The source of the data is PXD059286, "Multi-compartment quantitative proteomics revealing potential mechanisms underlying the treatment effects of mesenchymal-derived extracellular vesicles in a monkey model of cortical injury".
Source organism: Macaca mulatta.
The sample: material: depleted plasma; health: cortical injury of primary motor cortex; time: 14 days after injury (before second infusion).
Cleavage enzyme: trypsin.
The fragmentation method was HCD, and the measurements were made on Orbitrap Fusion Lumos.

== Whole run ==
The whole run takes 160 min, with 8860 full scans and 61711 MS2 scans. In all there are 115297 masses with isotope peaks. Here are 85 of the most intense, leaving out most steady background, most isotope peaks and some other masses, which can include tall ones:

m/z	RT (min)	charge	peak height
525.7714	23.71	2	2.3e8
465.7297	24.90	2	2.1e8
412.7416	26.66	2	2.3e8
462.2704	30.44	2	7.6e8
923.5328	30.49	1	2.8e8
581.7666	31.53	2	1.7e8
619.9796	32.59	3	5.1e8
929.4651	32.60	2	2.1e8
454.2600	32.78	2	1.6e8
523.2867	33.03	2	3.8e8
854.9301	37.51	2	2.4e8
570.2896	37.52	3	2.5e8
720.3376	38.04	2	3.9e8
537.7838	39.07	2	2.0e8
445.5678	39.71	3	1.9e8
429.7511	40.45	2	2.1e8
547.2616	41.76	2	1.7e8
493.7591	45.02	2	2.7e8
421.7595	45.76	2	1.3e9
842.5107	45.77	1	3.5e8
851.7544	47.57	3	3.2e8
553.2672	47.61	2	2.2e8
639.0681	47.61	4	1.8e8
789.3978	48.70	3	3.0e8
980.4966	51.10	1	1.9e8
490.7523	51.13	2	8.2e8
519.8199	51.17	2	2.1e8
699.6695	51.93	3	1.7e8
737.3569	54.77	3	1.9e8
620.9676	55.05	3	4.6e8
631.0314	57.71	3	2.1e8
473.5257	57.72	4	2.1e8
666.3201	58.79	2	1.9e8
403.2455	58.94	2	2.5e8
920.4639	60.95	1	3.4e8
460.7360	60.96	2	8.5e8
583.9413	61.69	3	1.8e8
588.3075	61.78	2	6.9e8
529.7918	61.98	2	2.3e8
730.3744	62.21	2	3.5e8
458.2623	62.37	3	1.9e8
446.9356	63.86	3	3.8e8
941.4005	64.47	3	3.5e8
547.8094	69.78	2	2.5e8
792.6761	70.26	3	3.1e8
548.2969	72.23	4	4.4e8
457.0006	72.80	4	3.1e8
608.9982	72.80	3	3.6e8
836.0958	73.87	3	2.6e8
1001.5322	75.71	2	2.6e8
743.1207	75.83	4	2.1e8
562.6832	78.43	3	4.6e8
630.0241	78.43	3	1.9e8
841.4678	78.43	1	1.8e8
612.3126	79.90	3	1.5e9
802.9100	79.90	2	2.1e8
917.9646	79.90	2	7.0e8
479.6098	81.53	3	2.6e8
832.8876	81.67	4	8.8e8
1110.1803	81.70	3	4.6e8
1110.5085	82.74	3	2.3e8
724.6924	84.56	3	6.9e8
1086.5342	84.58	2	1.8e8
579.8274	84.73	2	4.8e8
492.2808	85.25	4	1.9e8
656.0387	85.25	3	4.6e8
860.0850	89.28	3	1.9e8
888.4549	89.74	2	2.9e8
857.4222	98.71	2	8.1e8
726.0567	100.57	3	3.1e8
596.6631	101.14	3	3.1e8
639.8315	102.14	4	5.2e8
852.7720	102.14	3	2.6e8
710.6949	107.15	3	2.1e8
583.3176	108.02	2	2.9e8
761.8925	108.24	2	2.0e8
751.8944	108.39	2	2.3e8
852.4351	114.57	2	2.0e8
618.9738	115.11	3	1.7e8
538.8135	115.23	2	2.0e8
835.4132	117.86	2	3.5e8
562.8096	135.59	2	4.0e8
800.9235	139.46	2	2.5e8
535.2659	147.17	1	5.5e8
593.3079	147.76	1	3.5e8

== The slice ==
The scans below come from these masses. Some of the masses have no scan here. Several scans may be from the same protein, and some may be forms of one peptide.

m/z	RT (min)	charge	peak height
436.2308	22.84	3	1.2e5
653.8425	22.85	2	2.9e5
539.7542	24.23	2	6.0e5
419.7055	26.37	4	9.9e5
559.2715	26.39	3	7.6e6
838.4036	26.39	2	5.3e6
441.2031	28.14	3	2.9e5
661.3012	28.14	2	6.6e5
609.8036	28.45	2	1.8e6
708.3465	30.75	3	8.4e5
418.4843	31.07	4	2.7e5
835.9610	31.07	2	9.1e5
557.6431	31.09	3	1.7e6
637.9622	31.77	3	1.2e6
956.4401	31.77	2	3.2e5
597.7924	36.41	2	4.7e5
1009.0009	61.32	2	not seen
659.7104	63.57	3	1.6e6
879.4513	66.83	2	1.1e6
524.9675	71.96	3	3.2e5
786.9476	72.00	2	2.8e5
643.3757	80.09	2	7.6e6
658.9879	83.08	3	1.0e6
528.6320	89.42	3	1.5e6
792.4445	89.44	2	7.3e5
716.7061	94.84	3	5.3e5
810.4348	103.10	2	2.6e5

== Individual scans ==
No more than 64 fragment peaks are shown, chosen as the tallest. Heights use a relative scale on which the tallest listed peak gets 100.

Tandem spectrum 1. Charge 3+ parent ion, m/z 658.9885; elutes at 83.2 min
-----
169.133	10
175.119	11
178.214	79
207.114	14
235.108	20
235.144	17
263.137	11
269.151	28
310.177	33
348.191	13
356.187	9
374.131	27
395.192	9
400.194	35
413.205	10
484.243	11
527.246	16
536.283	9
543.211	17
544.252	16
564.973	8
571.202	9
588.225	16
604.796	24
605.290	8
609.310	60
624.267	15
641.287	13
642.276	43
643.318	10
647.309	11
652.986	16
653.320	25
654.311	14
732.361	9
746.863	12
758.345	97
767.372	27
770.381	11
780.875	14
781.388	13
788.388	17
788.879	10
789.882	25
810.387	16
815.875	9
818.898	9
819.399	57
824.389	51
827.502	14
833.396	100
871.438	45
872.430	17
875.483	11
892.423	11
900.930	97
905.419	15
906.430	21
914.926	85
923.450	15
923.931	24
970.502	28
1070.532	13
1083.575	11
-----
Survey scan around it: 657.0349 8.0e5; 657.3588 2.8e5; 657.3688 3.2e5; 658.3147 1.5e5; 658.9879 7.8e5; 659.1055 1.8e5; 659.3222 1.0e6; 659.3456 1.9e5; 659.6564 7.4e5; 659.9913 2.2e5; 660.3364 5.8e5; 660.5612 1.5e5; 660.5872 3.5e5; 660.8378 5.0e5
Shortlist:
1) RQDGSVDFFRPWSSYK (99%)
From: Ficolin 3 (FCN3, A0A5F7ZYX8)
Matched peaks:
- y2, 310.177
- b3, 400.194
- y4, 484.243
- b5, 544.252
- b10^2+, 604.796
- y9^2+, 609.310
- b6, 643.318
- prec-18^3+, 652.986
- b11^2+, 653.320
- b7, 758.345
- y6, 767.372
- b13-18^2+, 780.875
- y13^2+, 788.388
- b13^2+, 789.882
- b14-18^2+, 824.389
- b14^2+, 833.396
- y15-18^2+, 900.930
- b8, 905.419
- b15^2+, 914.926
- y8, 1070.532

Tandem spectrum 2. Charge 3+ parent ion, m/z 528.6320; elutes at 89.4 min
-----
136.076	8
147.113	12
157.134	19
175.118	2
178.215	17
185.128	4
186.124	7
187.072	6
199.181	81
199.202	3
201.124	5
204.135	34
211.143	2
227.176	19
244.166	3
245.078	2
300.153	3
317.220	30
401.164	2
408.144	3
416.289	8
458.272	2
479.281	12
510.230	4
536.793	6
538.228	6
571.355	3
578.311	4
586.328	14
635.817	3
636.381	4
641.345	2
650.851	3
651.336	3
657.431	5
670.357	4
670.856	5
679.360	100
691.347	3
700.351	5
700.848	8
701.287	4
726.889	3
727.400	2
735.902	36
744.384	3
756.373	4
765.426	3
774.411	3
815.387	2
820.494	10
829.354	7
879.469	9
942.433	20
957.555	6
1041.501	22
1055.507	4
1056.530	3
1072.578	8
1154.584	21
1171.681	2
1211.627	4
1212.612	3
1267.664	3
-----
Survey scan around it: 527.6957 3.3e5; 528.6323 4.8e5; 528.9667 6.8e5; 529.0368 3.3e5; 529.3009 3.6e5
Shortlist:
1) LLGEVDHYQLVLGK (99%)
From: Ficolin 3 (FCN3, A0A5F7ZYX8)
Matched peaks:
- imm(Y), 136.076
- y1, 147.113
- y2-18, 186.124
- internal-GE, 187.072
- a2, 199.181
- y2, 204.135
- b2, 227.176
- y3, 317.220
- y4, 416.289
- y8^2+, 479.281
- y9^2+, 536.793
- y10^2+, 586.328
- y11^2+, 650.851
- y6, 657.431
- y12-18^2+, 670.357
- y12-18^2+ iso1, 670.856
- y12^2+, 679.360
- y13-18^2+, 726.889
- y13^2+, 735.902
- y7, 820.494
- y8, 957.555
- b9, 1055.507
- y9, 1072.578
- b11, 1267.664

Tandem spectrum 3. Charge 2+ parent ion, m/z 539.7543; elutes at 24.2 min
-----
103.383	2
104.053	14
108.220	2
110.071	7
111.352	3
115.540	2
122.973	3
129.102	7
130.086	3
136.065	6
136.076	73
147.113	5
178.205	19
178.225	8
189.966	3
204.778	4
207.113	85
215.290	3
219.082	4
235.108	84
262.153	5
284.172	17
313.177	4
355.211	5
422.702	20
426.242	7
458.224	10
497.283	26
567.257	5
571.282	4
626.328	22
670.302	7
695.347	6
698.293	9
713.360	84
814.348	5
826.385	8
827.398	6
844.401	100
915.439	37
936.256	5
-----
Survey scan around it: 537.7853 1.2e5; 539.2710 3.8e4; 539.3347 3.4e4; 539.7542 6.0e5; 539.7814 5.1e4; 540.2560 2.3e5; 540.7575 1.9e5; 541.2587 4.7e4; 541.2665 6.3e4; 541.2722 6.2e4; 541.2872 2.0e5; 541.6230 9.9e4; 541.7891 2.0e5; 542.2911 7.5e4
Shortlist:
1) YAMSEAAAHK (99%)
From: Ficolin 3 (FCN3, A0A5F7ZYX8)
Matched peaks:
- imm(M), 104.053
- imm(H), 110.071
- y1-18, 129.102
- y1-17, 130.086
- imm(Y), 136.076
- y1, 147.113
- a2, 207.113
- internal-MS, 219.082
- b2, 235.108
- y2, 284.172
- y3, 355.211
- y8^2+, 422.702
- y4, 426.242
- y9^2+, 458.224
- y5, 497.283
- y6, 626.328
- y7-18, 695.347
- y7, 713.360
- y8-18, 826.385
- y8, 844.401
- y9, 915.439

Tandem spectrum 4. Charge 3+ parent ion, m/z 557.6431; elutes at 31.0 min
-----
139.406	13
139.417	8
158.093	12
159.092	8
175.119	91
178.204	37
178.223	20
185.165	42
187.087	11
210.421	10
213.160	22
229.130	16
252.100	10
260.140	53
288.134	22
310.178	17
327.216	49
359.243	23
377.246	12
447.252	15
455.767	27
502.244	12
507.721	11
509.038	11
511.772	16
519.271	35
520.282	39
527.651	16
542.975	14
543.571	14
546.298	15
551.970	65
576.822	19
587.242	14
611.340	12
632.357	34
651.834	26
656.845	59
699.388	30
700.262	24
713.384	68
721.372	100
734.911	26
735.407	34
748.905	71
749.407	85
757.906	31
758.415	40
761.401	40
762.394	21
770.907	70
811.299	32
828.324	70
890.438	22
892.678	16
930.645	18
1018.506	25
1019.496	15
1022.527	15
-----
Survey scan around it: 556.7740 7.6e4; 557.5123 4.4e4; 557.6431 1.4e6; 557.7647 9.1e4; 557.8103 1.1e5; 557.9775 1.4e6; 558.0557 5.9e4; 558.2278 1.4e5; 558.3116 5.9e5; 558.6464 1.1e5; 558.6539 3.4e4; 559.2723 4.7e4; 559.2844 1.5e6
Shortlist:
1) IVRQRQEELC(cam)LAR (99%)
From: Retinol-binding protein 4 (RBP4, F7GF01)
Matched peaks:
- y1-17, 158.093
- y1, 175.119
- a2, 185.165
- b2, 213.160
- y2-17, 229.130
- y4^2+, 260.140
- b5^2+, 327.216
- y3, 359.243
- b7-17^2+, 447.252
- b7^2+, 455.767
- y4-17, 502.244
- b8-17^2+, 511.772
- y4, 519.271
- b8^2+, 520.282
- prec-17^3+, 551.970
- b9^2+, 576.822
- y5, 632.357
- y10^2+, 651.834
- b10^2+, 656.845
- b11^2+, 713.384
- y11-17^2+, 721.372
- b12^2+, 748.905
- b12^2+ iso1, 749.407
- y6, 761.401
- y12-17^2+, 770.907
- y7, 890.438
- y8, 1018.506
- b8-17, 1022.527

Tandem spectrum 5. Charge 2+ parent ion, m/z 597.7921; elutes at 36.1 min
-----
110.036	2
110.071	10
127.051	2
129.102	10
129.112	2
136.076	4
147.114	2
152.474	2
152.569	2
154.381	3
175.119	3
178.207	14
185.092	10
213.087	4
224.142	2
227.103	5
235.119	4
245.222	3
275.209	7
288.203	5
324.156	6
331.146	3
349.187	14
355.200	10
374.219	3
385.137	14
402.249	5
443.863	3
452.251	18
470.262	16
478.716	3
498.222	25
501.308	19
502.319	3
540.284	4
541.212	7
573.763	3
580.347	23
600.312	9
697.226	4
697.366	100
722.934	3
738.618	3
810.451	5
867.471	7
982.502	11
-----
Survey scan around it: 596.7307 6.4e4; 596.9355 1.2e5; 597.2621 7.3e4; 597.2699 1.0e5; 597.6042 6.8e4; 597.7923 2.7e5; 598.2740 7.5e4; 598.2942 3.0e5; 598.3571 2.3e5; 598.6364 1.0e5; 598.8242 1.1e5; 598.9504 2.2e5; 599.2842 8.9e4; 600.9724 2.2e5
Shortlist:
1) DPN(deam)GLPPEAQR (99%)
From: Retinol-binding protein 4 (RBP4, F7GF01)
Matched peaks:
- y1, 175.119
- a2, 185.092
- b2, 213.087
- internal-PE, 227.103
- internal-PPE, 324.156
- y6^2+, 349.187
- y3, 374.219
- b4, 385.137
- b5, 498.222
- y10^2+, 540.284
- y5, 600.312
- y6, 697.366
- y7, 810.451
- y8, 867.471
- y9, 982.502

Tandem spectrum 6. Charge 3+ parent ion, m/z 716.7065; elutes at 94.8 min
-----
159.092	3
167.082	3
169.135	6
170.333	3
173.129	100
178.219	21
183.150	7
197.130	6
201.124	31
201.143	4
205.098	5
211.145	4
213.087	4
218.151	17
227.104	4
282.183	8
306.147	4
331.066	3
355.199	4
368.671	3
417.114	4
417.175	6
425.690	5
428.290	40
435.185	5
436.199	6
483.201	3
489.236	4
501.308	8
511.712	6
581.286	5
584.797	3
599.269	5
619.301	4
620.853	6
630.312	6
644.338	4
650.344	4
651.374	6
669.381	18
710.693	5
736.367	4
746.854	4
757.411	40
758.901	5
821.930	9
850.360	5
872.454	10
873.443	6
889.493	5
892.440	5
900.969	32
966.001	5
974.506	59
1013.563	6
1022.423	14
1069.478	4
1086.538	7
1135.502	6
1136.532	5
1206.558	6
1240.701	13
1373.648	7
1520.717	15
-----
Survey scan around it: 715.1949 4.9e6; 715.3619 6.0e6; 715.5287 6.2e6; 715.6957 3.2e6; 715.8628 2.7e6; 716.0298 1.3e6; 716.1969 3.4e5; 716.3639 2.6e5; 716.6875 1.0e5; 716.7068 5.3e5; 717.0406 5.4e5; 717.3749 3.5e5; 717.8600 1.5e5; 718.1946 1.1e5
Shortlist:
1) TVFGTEPDMIRDGSTIPIAK (90%)
From: Carnosine dipeptidase 1 (CNDP1, A0A1D5RC16)
Matched peaks:
- a2, 173.129
- internal-IP-28, 183.150
- b2, 201.124
- internal-FG, 205.098
- internal-IP, 211.145
- internal-PD, 213.087
- y2, 218.151
- internal-EP, 227.104
- internal-PIA, 282.183
- internal-FGT, 306.147
- y4, 428.290
- y12^2+, 651.374
- prec-18^3+, 710.693
- y14^2+, 757.411
- y15^2+, 821.930
- y16^2+, 872.454
- y17-17^2+, 892.440
- y17^2+, 900.969
- b18^2+, 966.001
- y18^2+, 974.506
Likely also present: IFFHLNAVALGDGGHYTC(cam)R (3+, m/z 716.69): y3 436.199, y4 599.269, b9 1013.563, y9 1022.423, y10 1135.502

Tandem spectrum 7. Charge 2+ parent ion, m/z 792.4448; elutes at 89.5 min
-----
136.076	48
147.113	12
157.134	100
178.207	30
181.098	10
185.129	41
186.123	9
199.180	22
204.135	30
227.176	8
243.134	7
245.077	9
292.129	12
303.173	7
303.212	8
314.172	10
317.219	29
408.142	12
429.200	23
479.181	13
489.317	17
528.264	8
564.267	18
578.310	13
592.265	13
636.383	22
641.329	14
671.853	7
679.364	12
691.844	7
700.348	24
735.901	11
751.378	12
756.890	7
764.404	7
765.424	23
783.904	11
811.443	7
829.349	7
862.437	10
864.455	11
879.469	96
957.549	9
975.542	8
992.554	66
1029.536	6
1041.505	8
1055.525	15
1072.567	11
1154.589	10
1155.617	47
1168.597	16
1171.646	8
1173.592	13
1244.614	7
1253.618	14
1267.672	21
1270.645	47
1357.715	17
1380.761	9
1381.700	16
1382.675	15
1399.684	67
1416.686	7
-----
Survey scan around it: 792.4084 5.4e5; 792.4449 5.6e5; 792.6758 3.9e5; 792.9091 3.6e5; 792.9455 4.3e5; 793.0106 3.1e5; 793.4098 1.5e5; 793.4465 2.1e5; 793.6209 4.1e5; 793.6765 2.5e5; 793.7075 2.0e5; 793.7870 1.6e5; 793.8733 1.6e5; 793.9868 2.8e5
The same neutral mass as scan 2, in a different charge state and at about the same time. Shared peaks include scan 2's b11, y1, y2, y3, y8, y9, y12^2+ and y13^2+.
Shortlist:
1) LLGEVDHYQLVLGK (99%)
From: Ficolin 3 (FCN3, A0A5F7ZYX8)
Matched peaks:
- imm(Y), 136.076
- y1, 147.113
- y2-18, 186.123
- a2, 199.180
- y2, 204.135
- b2, 227.176
- y3, 317.219
- b9^2+, 528.264
- y12^2+, 679.364
- y13^2+, 735.901
- b7, 764.404
- y8, 957.549
- b9, 1055.525
- y9, 1072.567
- b10, 1168.597
- y10, 1171.646
- b11, 1267.672
- y12, 1357.715
- b12, 1380.761
Likely also present: AIEDYINEFSVRK (2+, m/z 792.41): b2 185.129, y2 303.212, b3 314.172, b4 429.200, y4 489.317, b5 592.265, y5 636.383, y6 765.424, y7 879.469, y8 992.554, y9 1155.617, y10 1270.645, y11 1399.684

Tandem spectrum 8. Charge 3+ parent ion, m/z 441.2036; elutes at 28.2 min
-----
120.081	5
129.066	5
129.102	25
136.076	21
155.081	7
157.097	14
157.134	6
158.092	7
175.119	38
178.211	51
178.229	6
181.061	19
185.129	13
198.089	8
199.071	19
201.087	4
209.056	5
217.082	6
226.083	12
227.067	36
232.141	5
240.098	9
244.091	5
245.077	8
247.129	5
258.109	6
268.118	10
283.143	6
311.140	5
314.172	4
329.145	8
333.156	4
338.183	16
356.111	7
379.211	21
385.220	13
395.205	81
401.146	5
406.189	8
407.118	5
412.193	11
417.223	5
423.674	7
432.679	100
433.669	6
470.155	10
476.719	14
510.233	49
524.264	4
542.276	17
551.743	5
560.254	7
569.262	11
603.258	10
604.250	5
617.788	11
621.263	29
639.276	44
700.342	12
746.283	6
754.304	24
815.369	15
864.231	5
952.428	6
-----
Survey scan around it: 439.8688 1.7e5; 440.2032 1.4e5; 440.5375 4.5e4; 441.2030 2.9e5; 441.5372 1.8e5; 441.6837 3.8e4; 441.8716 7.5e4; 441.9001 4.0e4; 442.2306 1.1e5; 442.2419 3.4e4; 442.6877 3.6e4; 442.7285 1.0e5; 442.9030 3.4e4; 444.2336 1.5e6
Shortlist:
1) SPGQHDGTYFGR (99%)
From: Inter-alpha-trypsin inhibitor heavy chain H1 (ITIH1, F7GAT9)
Matched peaks:
- imm(F), 120.081
- imm(Y), 136.076
- a2, 157.097
- y1-17, 158.092
- y1, 175.119
- y2, 232.141
- internal-PGQ, 283.143
- y3, 379.211
- y11^3+, 412.193
- y8^2+, 476.719
- y4-18, 524.264
- y4, 542.276
- y10-18^2+, 560.254
- y10^2+, 569.262
- b6-18, 604.250
- y11^2+, 617.788
- y6, 700.342
- y7, 815.369
- y8, 952.428

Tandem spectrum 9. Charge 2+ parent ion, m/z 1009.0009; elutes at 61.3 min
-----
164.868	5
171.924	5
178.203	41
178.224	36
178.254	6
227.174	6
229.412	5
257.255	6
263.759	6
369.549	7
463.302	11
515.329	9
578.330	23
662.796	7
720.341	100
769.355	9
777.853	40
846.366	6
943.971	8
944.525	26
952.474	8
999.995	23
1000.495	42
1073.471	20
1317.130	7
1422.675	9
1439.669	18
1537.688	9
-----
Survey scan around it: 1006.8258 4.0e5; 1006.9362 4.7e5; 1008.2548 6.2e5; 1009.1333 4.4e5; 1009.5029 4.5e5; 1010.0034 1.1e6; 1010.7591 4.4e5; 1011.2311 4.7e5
Shortlist:
1) LIVHN(deam)GYC(cam)DGRSERNLL (90%)
From: Retinol-binding protein 4 (RBP4, F7GF01)
Matched peaks:
- b2, 227.174
- b4, 463.302
- y4, 515.329
- b5, 578.330
- y12^2+, 720.341
- y13^2+, 777.853
- y8, 944.525
- prec-18^2+, 999.995
- prec-17^2+, 1000.495
- b9, 1073.471
- y12, 1439.669

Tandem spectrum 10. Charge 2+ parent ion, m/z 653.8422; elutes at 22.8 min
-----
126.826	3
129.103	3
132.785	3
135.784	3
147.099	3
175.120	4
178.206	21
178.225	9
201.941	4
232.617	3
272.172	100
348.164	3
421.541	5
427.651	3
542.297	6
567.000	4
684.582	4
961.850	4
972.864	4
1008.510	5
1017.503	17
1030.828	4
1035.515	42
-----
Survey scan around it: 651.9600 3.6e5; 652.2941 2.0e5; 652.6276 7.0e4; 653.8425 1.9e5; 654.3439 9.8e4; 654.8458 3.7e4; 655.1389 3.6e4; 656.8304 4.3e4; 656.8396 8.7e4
Shortlist:
1) GLQKDYSKDPR (90%)
From: Inter-alpha-trypsin inhibitor heavy chain H1 (ITIH1, F7GAT9)
Matched peaks:
- y1, 175.120
- y2, 272.172
- b5, 542.297
- y8, 1008.510
- b9-18, 1017.503
- b9, 1035.515

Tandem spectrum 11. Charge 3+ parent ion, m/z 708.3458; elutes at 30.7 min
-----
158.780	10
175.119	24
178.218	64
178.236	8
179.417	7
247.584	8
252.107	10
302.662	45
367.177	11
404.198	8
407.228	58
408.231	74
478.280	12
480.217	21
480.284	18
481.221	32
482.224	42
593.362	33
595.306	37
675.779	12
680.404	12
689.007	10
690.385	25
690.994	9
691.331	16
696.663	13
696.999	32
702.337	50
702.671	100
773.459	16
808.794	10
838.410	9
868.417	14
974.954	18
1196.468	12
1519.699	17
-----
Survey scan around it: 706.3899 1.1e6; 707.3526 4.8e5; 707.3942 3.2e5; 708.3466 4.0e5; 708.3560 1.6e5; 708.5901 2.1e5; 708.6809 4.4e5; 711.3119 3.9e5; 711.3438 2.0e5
Shortlist:
1) QYRLIVHNGYC(cam)DGRSER (90%)
From: Retinol-binding protein 4 (RBP4, F7GF01)
Matched peaks:
- y1, 175.119
- y5^2+, 302.662
- y11^2+, 675.779
- prec-18^3+, 702.337
- prec-17^3+, 702.671
- b6, 773.459
- y14^2+, 838.410
- b16^2+, 974.954
- y10-17, 1196.468
- b12, 1519.699

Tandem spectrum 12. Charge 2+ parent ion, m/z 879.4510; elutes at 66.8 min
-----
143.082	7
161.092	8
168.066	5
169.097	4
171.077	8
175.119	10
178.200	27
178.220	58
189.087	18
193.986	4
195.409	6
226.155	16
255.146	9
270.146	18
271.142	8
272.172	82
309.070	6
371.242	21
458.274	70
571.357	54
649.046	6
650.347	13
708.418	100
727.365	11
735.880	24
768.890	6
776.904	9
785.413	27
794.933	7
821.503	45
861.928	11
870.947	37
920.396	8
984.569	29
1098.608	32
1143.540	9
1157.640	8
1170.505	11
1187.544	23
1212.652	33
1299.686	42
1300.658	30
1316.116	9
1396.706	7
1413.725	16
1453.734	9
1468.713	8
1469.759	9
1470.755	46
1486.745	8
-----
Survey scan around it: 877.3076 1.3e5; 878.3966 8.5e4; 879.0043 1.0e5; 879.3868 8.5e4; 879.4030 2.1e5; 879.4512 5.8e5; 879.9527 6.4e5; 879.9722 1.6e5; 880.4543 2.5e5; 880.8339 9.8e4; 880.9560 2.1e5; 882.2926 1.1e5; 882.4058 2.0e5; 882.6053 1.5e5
Shortlist: no reliable match

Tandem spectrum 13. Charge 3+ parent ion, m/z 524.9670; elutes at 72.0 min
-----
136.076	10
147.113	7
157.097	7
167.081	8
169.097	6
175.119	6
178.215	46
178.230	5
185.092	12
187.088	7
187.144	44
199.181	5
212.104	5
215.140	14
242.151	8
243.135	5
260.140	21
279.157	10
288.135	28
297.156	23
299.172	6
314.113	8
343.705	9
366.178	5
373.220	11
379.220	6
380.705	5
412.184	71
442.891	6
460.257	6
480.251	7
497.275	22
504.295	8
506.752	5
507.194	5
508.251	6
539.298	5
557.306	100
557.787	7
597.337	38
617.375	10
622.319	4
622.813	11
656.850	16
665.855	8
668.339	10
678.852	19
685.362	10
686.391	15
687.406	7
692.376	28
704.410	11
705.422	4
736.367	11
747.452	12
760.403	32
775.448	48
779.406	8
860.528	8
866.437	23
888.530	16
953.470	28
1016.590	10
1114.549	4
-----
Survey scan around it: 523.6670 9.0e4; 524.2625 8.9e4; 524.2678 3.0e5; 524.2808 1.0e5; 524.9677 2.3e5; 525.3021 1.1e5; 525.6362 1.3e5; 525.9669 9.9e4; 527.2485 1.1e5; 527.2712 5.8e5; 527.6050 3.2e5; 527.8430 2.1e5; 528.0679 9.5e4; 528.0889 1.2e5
Shortlist:
1) RTFVLSALQPSPTR (99%)
From: Inter-alpha-trypsin inhibitor heavy chain H1 (ITIH1, F7GAT9)
Matched peaks:
- y1, 175.119
- y5^2+, 279.157
- b6-18^2+, 343.705
- y3, 373.220
- b7-18^2+, 379.220
- y4, 460.257
- b4, 504.295
- y5-18, 539.298
- y5, 557.306
- b5, 617.375
- y6-17, 668.339
- y6, 685.362
- b6, 704.410
- a7, 747.452
- b7, 775.448
- b8, 888.530
- b9, 1016.590

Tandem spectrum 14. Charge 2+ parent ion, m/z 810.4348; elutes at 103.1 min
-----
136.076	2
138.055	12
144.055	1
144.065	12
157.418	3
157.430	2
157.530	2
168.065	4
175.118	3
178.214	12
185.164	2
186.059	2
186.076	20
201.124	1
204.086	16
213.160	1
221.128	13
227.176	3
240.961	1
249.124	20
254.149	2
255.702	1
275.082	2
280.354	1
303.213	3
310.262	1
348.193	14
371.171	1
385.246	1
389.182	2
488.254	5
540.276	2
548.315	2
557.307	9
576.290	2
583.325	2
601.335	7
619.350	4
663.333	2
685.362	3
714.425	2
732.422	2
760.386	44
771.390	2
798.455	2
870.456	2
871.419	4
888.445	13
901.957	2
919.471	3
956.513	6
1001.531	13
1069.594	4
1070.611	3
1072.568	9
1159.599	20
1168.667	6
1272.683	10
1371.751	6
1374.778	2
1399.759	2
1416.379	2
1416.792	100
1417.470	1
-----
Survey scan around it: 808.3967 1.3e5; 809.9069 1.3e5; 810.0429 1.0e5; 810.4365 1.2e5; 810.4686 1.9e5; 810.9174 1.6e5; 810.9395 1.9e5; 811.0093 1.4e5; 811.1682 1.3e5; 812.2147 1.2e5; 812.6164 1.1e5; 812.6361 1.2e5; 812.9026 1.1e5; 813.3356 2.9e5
Shortlist:
1) TFVLSALQPSPTR + O-linked sugar of composition HexNAc1 (+203.079 Da) (site open) (90%)
From: Inter-alpha-trypsin inhibitor heavy chain H1 (ITIH1, F7GAT9)
Matched peaks:
- ox HexNAc fragment, 138.055
- ox HexNAc fragment, 144.065
- ox HexNAc-2H2O, 168.065
- y1, 175.118
- internal-VL-28, 185.164
- ox HexNAc-H2O, 186.076
- internal-LS, 201.124
- ox HexNAc, 204.086
- internal-VL, 213.160
- a2, 221.128
- b2, 249.124
- b3, 348.193
- internal-LSAL, 385.246
- y5-17, 540.276
- b5, 548.315
- y5, 557.307
- b6-18, 601.335
- b6, 619.350
- y6, 685.362
- b7-18, 714.425
- b7, 732.422
- y7, 798.455
- y9, 956.513
- y10, 1069.594
- y11, 1168.667
- Y0, 1416.792

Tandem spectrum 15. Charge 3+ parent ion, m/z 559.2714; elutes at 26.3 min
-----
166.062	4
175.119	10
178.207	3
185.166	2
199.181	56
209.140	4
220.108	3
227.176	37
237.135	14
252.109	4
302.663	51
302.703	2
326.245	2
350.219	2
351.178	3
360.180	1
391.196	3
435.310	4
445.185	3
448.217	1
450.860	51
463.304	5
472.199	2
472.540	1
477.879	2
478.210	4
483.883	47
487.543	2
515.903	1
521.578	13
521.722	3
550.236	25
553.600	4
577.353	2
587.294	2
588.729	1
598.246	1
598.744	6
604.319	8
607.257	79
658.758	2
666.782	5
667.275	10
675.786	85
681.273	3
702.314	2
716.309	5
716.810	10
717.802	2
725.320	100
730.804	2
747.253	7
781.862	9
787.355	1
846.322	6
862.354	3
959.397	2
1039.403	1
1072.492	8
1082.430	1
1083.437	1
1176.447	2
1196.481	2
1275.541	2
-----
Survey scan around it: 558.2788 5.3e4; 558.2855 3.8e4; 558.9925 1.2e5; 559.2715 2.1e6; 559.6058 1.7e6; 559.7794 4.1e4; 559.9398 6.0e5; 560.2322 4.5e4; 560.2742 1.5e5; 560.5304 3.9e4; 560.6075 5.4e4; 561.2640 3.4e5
Compared with scan 11, this peptide measures about 447.22 Da lighter. Recurring here: scan 11's y1, y5^2+ and y11^2+. Moved by the same mass: scan 11's b6 to 326.245 (b3 here), b12 to 1072.492 (b9 here).
Shortlist:
1) LIVHNGYC(cam)DGRSER (99%)
From: Retinol-binding protein 4 (RBP4, F7GF01)
Matched peaks:
- y1, 175.119
- a2, 199.181
- internal-VH-28, 209.140
- b2, 227.176
- internal-VH, 237.135
- internal-HN, 252.109
- y5^2+, 302.663
- b3, 326.245
- internal-IVH, 350.219
- internal-VHN, 351.178
- y6^2+, 360.180
- y3, 391.196
- a4, 435.310
- y11^3+, 450.860
- b4, 463.304
- internal-HNGY, 472.199
- y12^3+, 483.883
- y13^3+, 521.578
- y8^2+, 521.722
- y9^2+, 550.236
- prec-17^3+, 553.600
- b5, 577.353
- y5-17, 587.294
- y10-18^2+, 598.246
- y10-17^2+, 598.744
- y5, 604.319
- y10^2+, 607.257
- y11-18^2+, 666.782
- y11-17^2+, 667.275
- y11^2+, 675.786
- y6-17, 702.314
- y12-18^2+, 716.309
- y12-17^2+, 716.810
- y12^2+, 725.320
- y13^2+, 781.862
- y7-17, 862.354
- b9, 1072.492
- y9-17, 1082.430
- y9-17 iso1, 1083.437
- y10-17, 1196.481

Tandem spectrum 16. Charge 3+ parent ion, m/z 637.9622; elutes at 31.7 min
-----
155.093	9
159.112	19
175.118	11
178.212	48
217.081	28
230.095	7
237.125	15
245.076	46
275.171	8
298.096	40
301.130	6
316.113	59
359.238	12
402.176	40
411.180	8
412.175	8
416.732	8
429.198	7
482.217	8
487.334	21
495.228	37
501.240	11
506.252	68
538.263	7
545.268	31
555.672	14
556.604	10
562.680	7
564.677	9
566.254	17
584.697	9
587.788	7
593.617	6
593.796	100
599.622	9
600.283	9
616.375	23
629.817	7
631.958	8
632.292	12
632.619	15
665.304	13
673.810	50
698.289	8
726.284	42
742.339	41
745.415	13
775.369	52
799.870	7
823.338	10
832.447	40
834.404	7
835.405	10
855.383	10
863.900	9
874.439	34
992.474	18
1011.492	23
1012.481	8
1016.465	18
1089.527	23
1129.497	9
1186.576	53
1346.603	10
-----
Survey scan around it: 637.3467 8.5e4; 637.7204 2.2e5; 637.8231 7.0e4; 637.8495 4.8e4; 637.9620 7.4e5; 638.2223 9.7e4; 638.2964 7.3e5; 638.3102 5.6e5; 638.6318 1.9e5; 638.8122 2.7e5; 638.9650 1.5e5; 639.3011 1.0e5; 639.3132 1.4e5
Shortlist:
1) DEAIHC(cam)PPC(cam)SEEKLAR (99%)
From: Insulin-like growth factor-binding protein 4 (IGFBP4, F7HF07)
Matched peaks:
- y1, 175.118
- a2, 217.081
- b2, 245.076
- internal-HC(cam), 298.096
- b3, 316.113
- y3, 359.238
- b4-18, 411.180
- b7^2+, 412.175
- y7^2+, 416.732
- b4, 429.198
- internal-AIHC(cam), 482.217
- y4, 487.334
- a5, 538.263
- y9^2+, 545.268
- y14^3+, 556.604
- b5, 566.254
- y10^2+, 593.796
- y5, 616.375
- prec-18^3+, 631.958
- prec-18^3+ iso1, 632.292
- y11-17^2+, 665.304
- y11^2+, 673.810
- a6, 698.289
- b6, 726.284
- y12^2+, 742.339
- y6, 745.415
- b7, 823.338
- y7, 832.447
- y14^2+, 834.404
- y8, 992.474
- y9, 1089.527
- y10, 1186.576
- y11, 1346.603

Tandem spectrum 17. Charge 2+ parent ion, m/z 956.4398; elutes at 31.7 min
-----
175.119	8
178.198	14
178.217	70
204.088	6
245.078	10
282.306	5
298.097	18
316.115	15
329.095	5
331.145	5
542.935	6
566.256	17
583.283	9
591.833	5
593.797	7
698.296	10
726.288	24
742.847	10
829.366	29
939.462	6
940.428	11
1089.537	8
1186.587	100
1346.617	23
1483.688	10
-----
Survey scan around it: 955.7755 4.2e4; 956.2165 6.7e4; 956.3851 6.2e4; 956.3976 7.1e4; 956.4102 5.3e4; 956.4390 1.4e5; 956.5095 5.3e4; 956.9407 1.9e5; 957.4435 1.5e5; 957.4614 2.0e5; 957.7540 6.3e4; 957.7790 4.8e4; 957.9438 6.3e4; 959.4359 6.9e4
Same neutral mass as scan 16, at another charge and at about the same time. Shared peaks include scan 16's b3, b5, b6, y1, y9, y10, y10^2+ and y11.
Shortlist:
1) DEAIHC(cam)PPC(cam)SEEKLAR (90%)
From: Insulin-like growth factor-binding protein 4 (IGFBP4, F7HF07)
Matched peaks:
- y1, 175.119
- b2, 245.078
- internal-HC(cam), 298.097
- b3, 316.115
- b5, 566.256
- y10^2+, 593.797
- a6, 698.296
- b6, 726.288
- y9, 1089.537
- y10, 1186.587
- y11, 1346.617
- y12, 1483.688

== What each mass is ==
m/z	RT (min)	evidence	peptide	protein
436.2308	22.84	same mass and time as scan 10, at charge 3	GLQKDYSKDPR	ITIH1
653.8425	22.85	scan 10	GLQKDYSKDPR	ITIH1
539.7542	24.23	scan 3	YAMSEAAAHK	FCN3
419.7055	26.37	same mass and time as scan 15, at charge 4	LIVHNGYC(cam)DGRSER	RBP4
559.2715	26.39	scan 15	LIVHNGYC(cam)DGRSER	RBP4
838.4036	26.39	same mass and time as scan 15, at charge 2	LIVHNGYC(cam)DGRSER	RBP4
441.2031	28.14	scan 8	SPGQHDGTYFGR	ITIH1
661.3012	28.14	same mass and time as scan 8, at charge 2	SPGQHDGTYFGR	ITIH1
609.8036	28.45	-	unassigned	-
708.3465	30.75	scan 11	QYRLIVHNGYC(cam)DGRSER	RBP4
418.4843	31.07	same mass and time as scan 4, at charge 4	IVRQRQEELC(cam)LAR	RBP4
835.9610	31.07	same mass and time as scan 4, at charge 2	IVRQRQEELC(cam)LAR	RBP4
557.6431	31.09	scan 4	IVRQRQEELC(cam)LAR	RBP4
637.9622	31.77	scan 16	DEAIHC(cam)PPC(cam)SEEKLAR	IGFBP4
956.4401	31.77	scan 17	DEAIHC(cam)PPC(cam)SEEKLAR	IGFBP4
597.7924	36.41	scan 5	DPN(deam)GLPPEAQR	RBP4
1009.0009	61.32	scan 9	LIVHN(deam)GYC(cam)DGRSERNLL	RBP4
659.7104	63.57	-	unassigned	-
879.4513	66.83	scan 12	unassigned	-
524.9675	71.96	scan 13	RTFVLSALQPSPTR	ITIH1
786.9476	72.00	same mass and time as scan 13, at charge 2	RTFVLSALQPSPTR	ITIH1
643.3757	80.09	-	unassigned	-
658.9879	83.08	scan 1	RQDGSVDFFRPWSSYK	FCN3
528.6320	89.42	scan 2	LLGEVDHYQLVLGK	FCN3
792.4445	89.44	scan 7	LLGEVDHYQLVLGK	FCN3
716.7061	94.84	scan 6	TVFGTEPDMIRDGSTIPIAK	CNDP1
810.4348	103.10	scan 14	TFVLSALQPSPTR plus O-linked sugar of composition HexNAc1 (+203.079 Da), site not determined	ITIH1

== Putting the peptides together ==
- Scans 1, 2, 3 and 7: 3 peptides of Ficolin 3 (FCN3, A0A5F7ZYX8). These scans cover residues 157-172, 221-234 and 288-297 of its 320 residues.
- Scans 4, 5, 9, 11 and 15: 5 peptides of Retinol-binding protein 4 (RBP4, F7GF01). These scans cover residues 222-265 of its 265 residues.
- Scans 8, 10, 13 and 14: 4 peptides of Inter-alpha-trypsin inhibitor heavy chain H1 (ITIH1, F7GAT9). These scans cover residues 641-654, 721-732 and 870-880 of its 911 residues.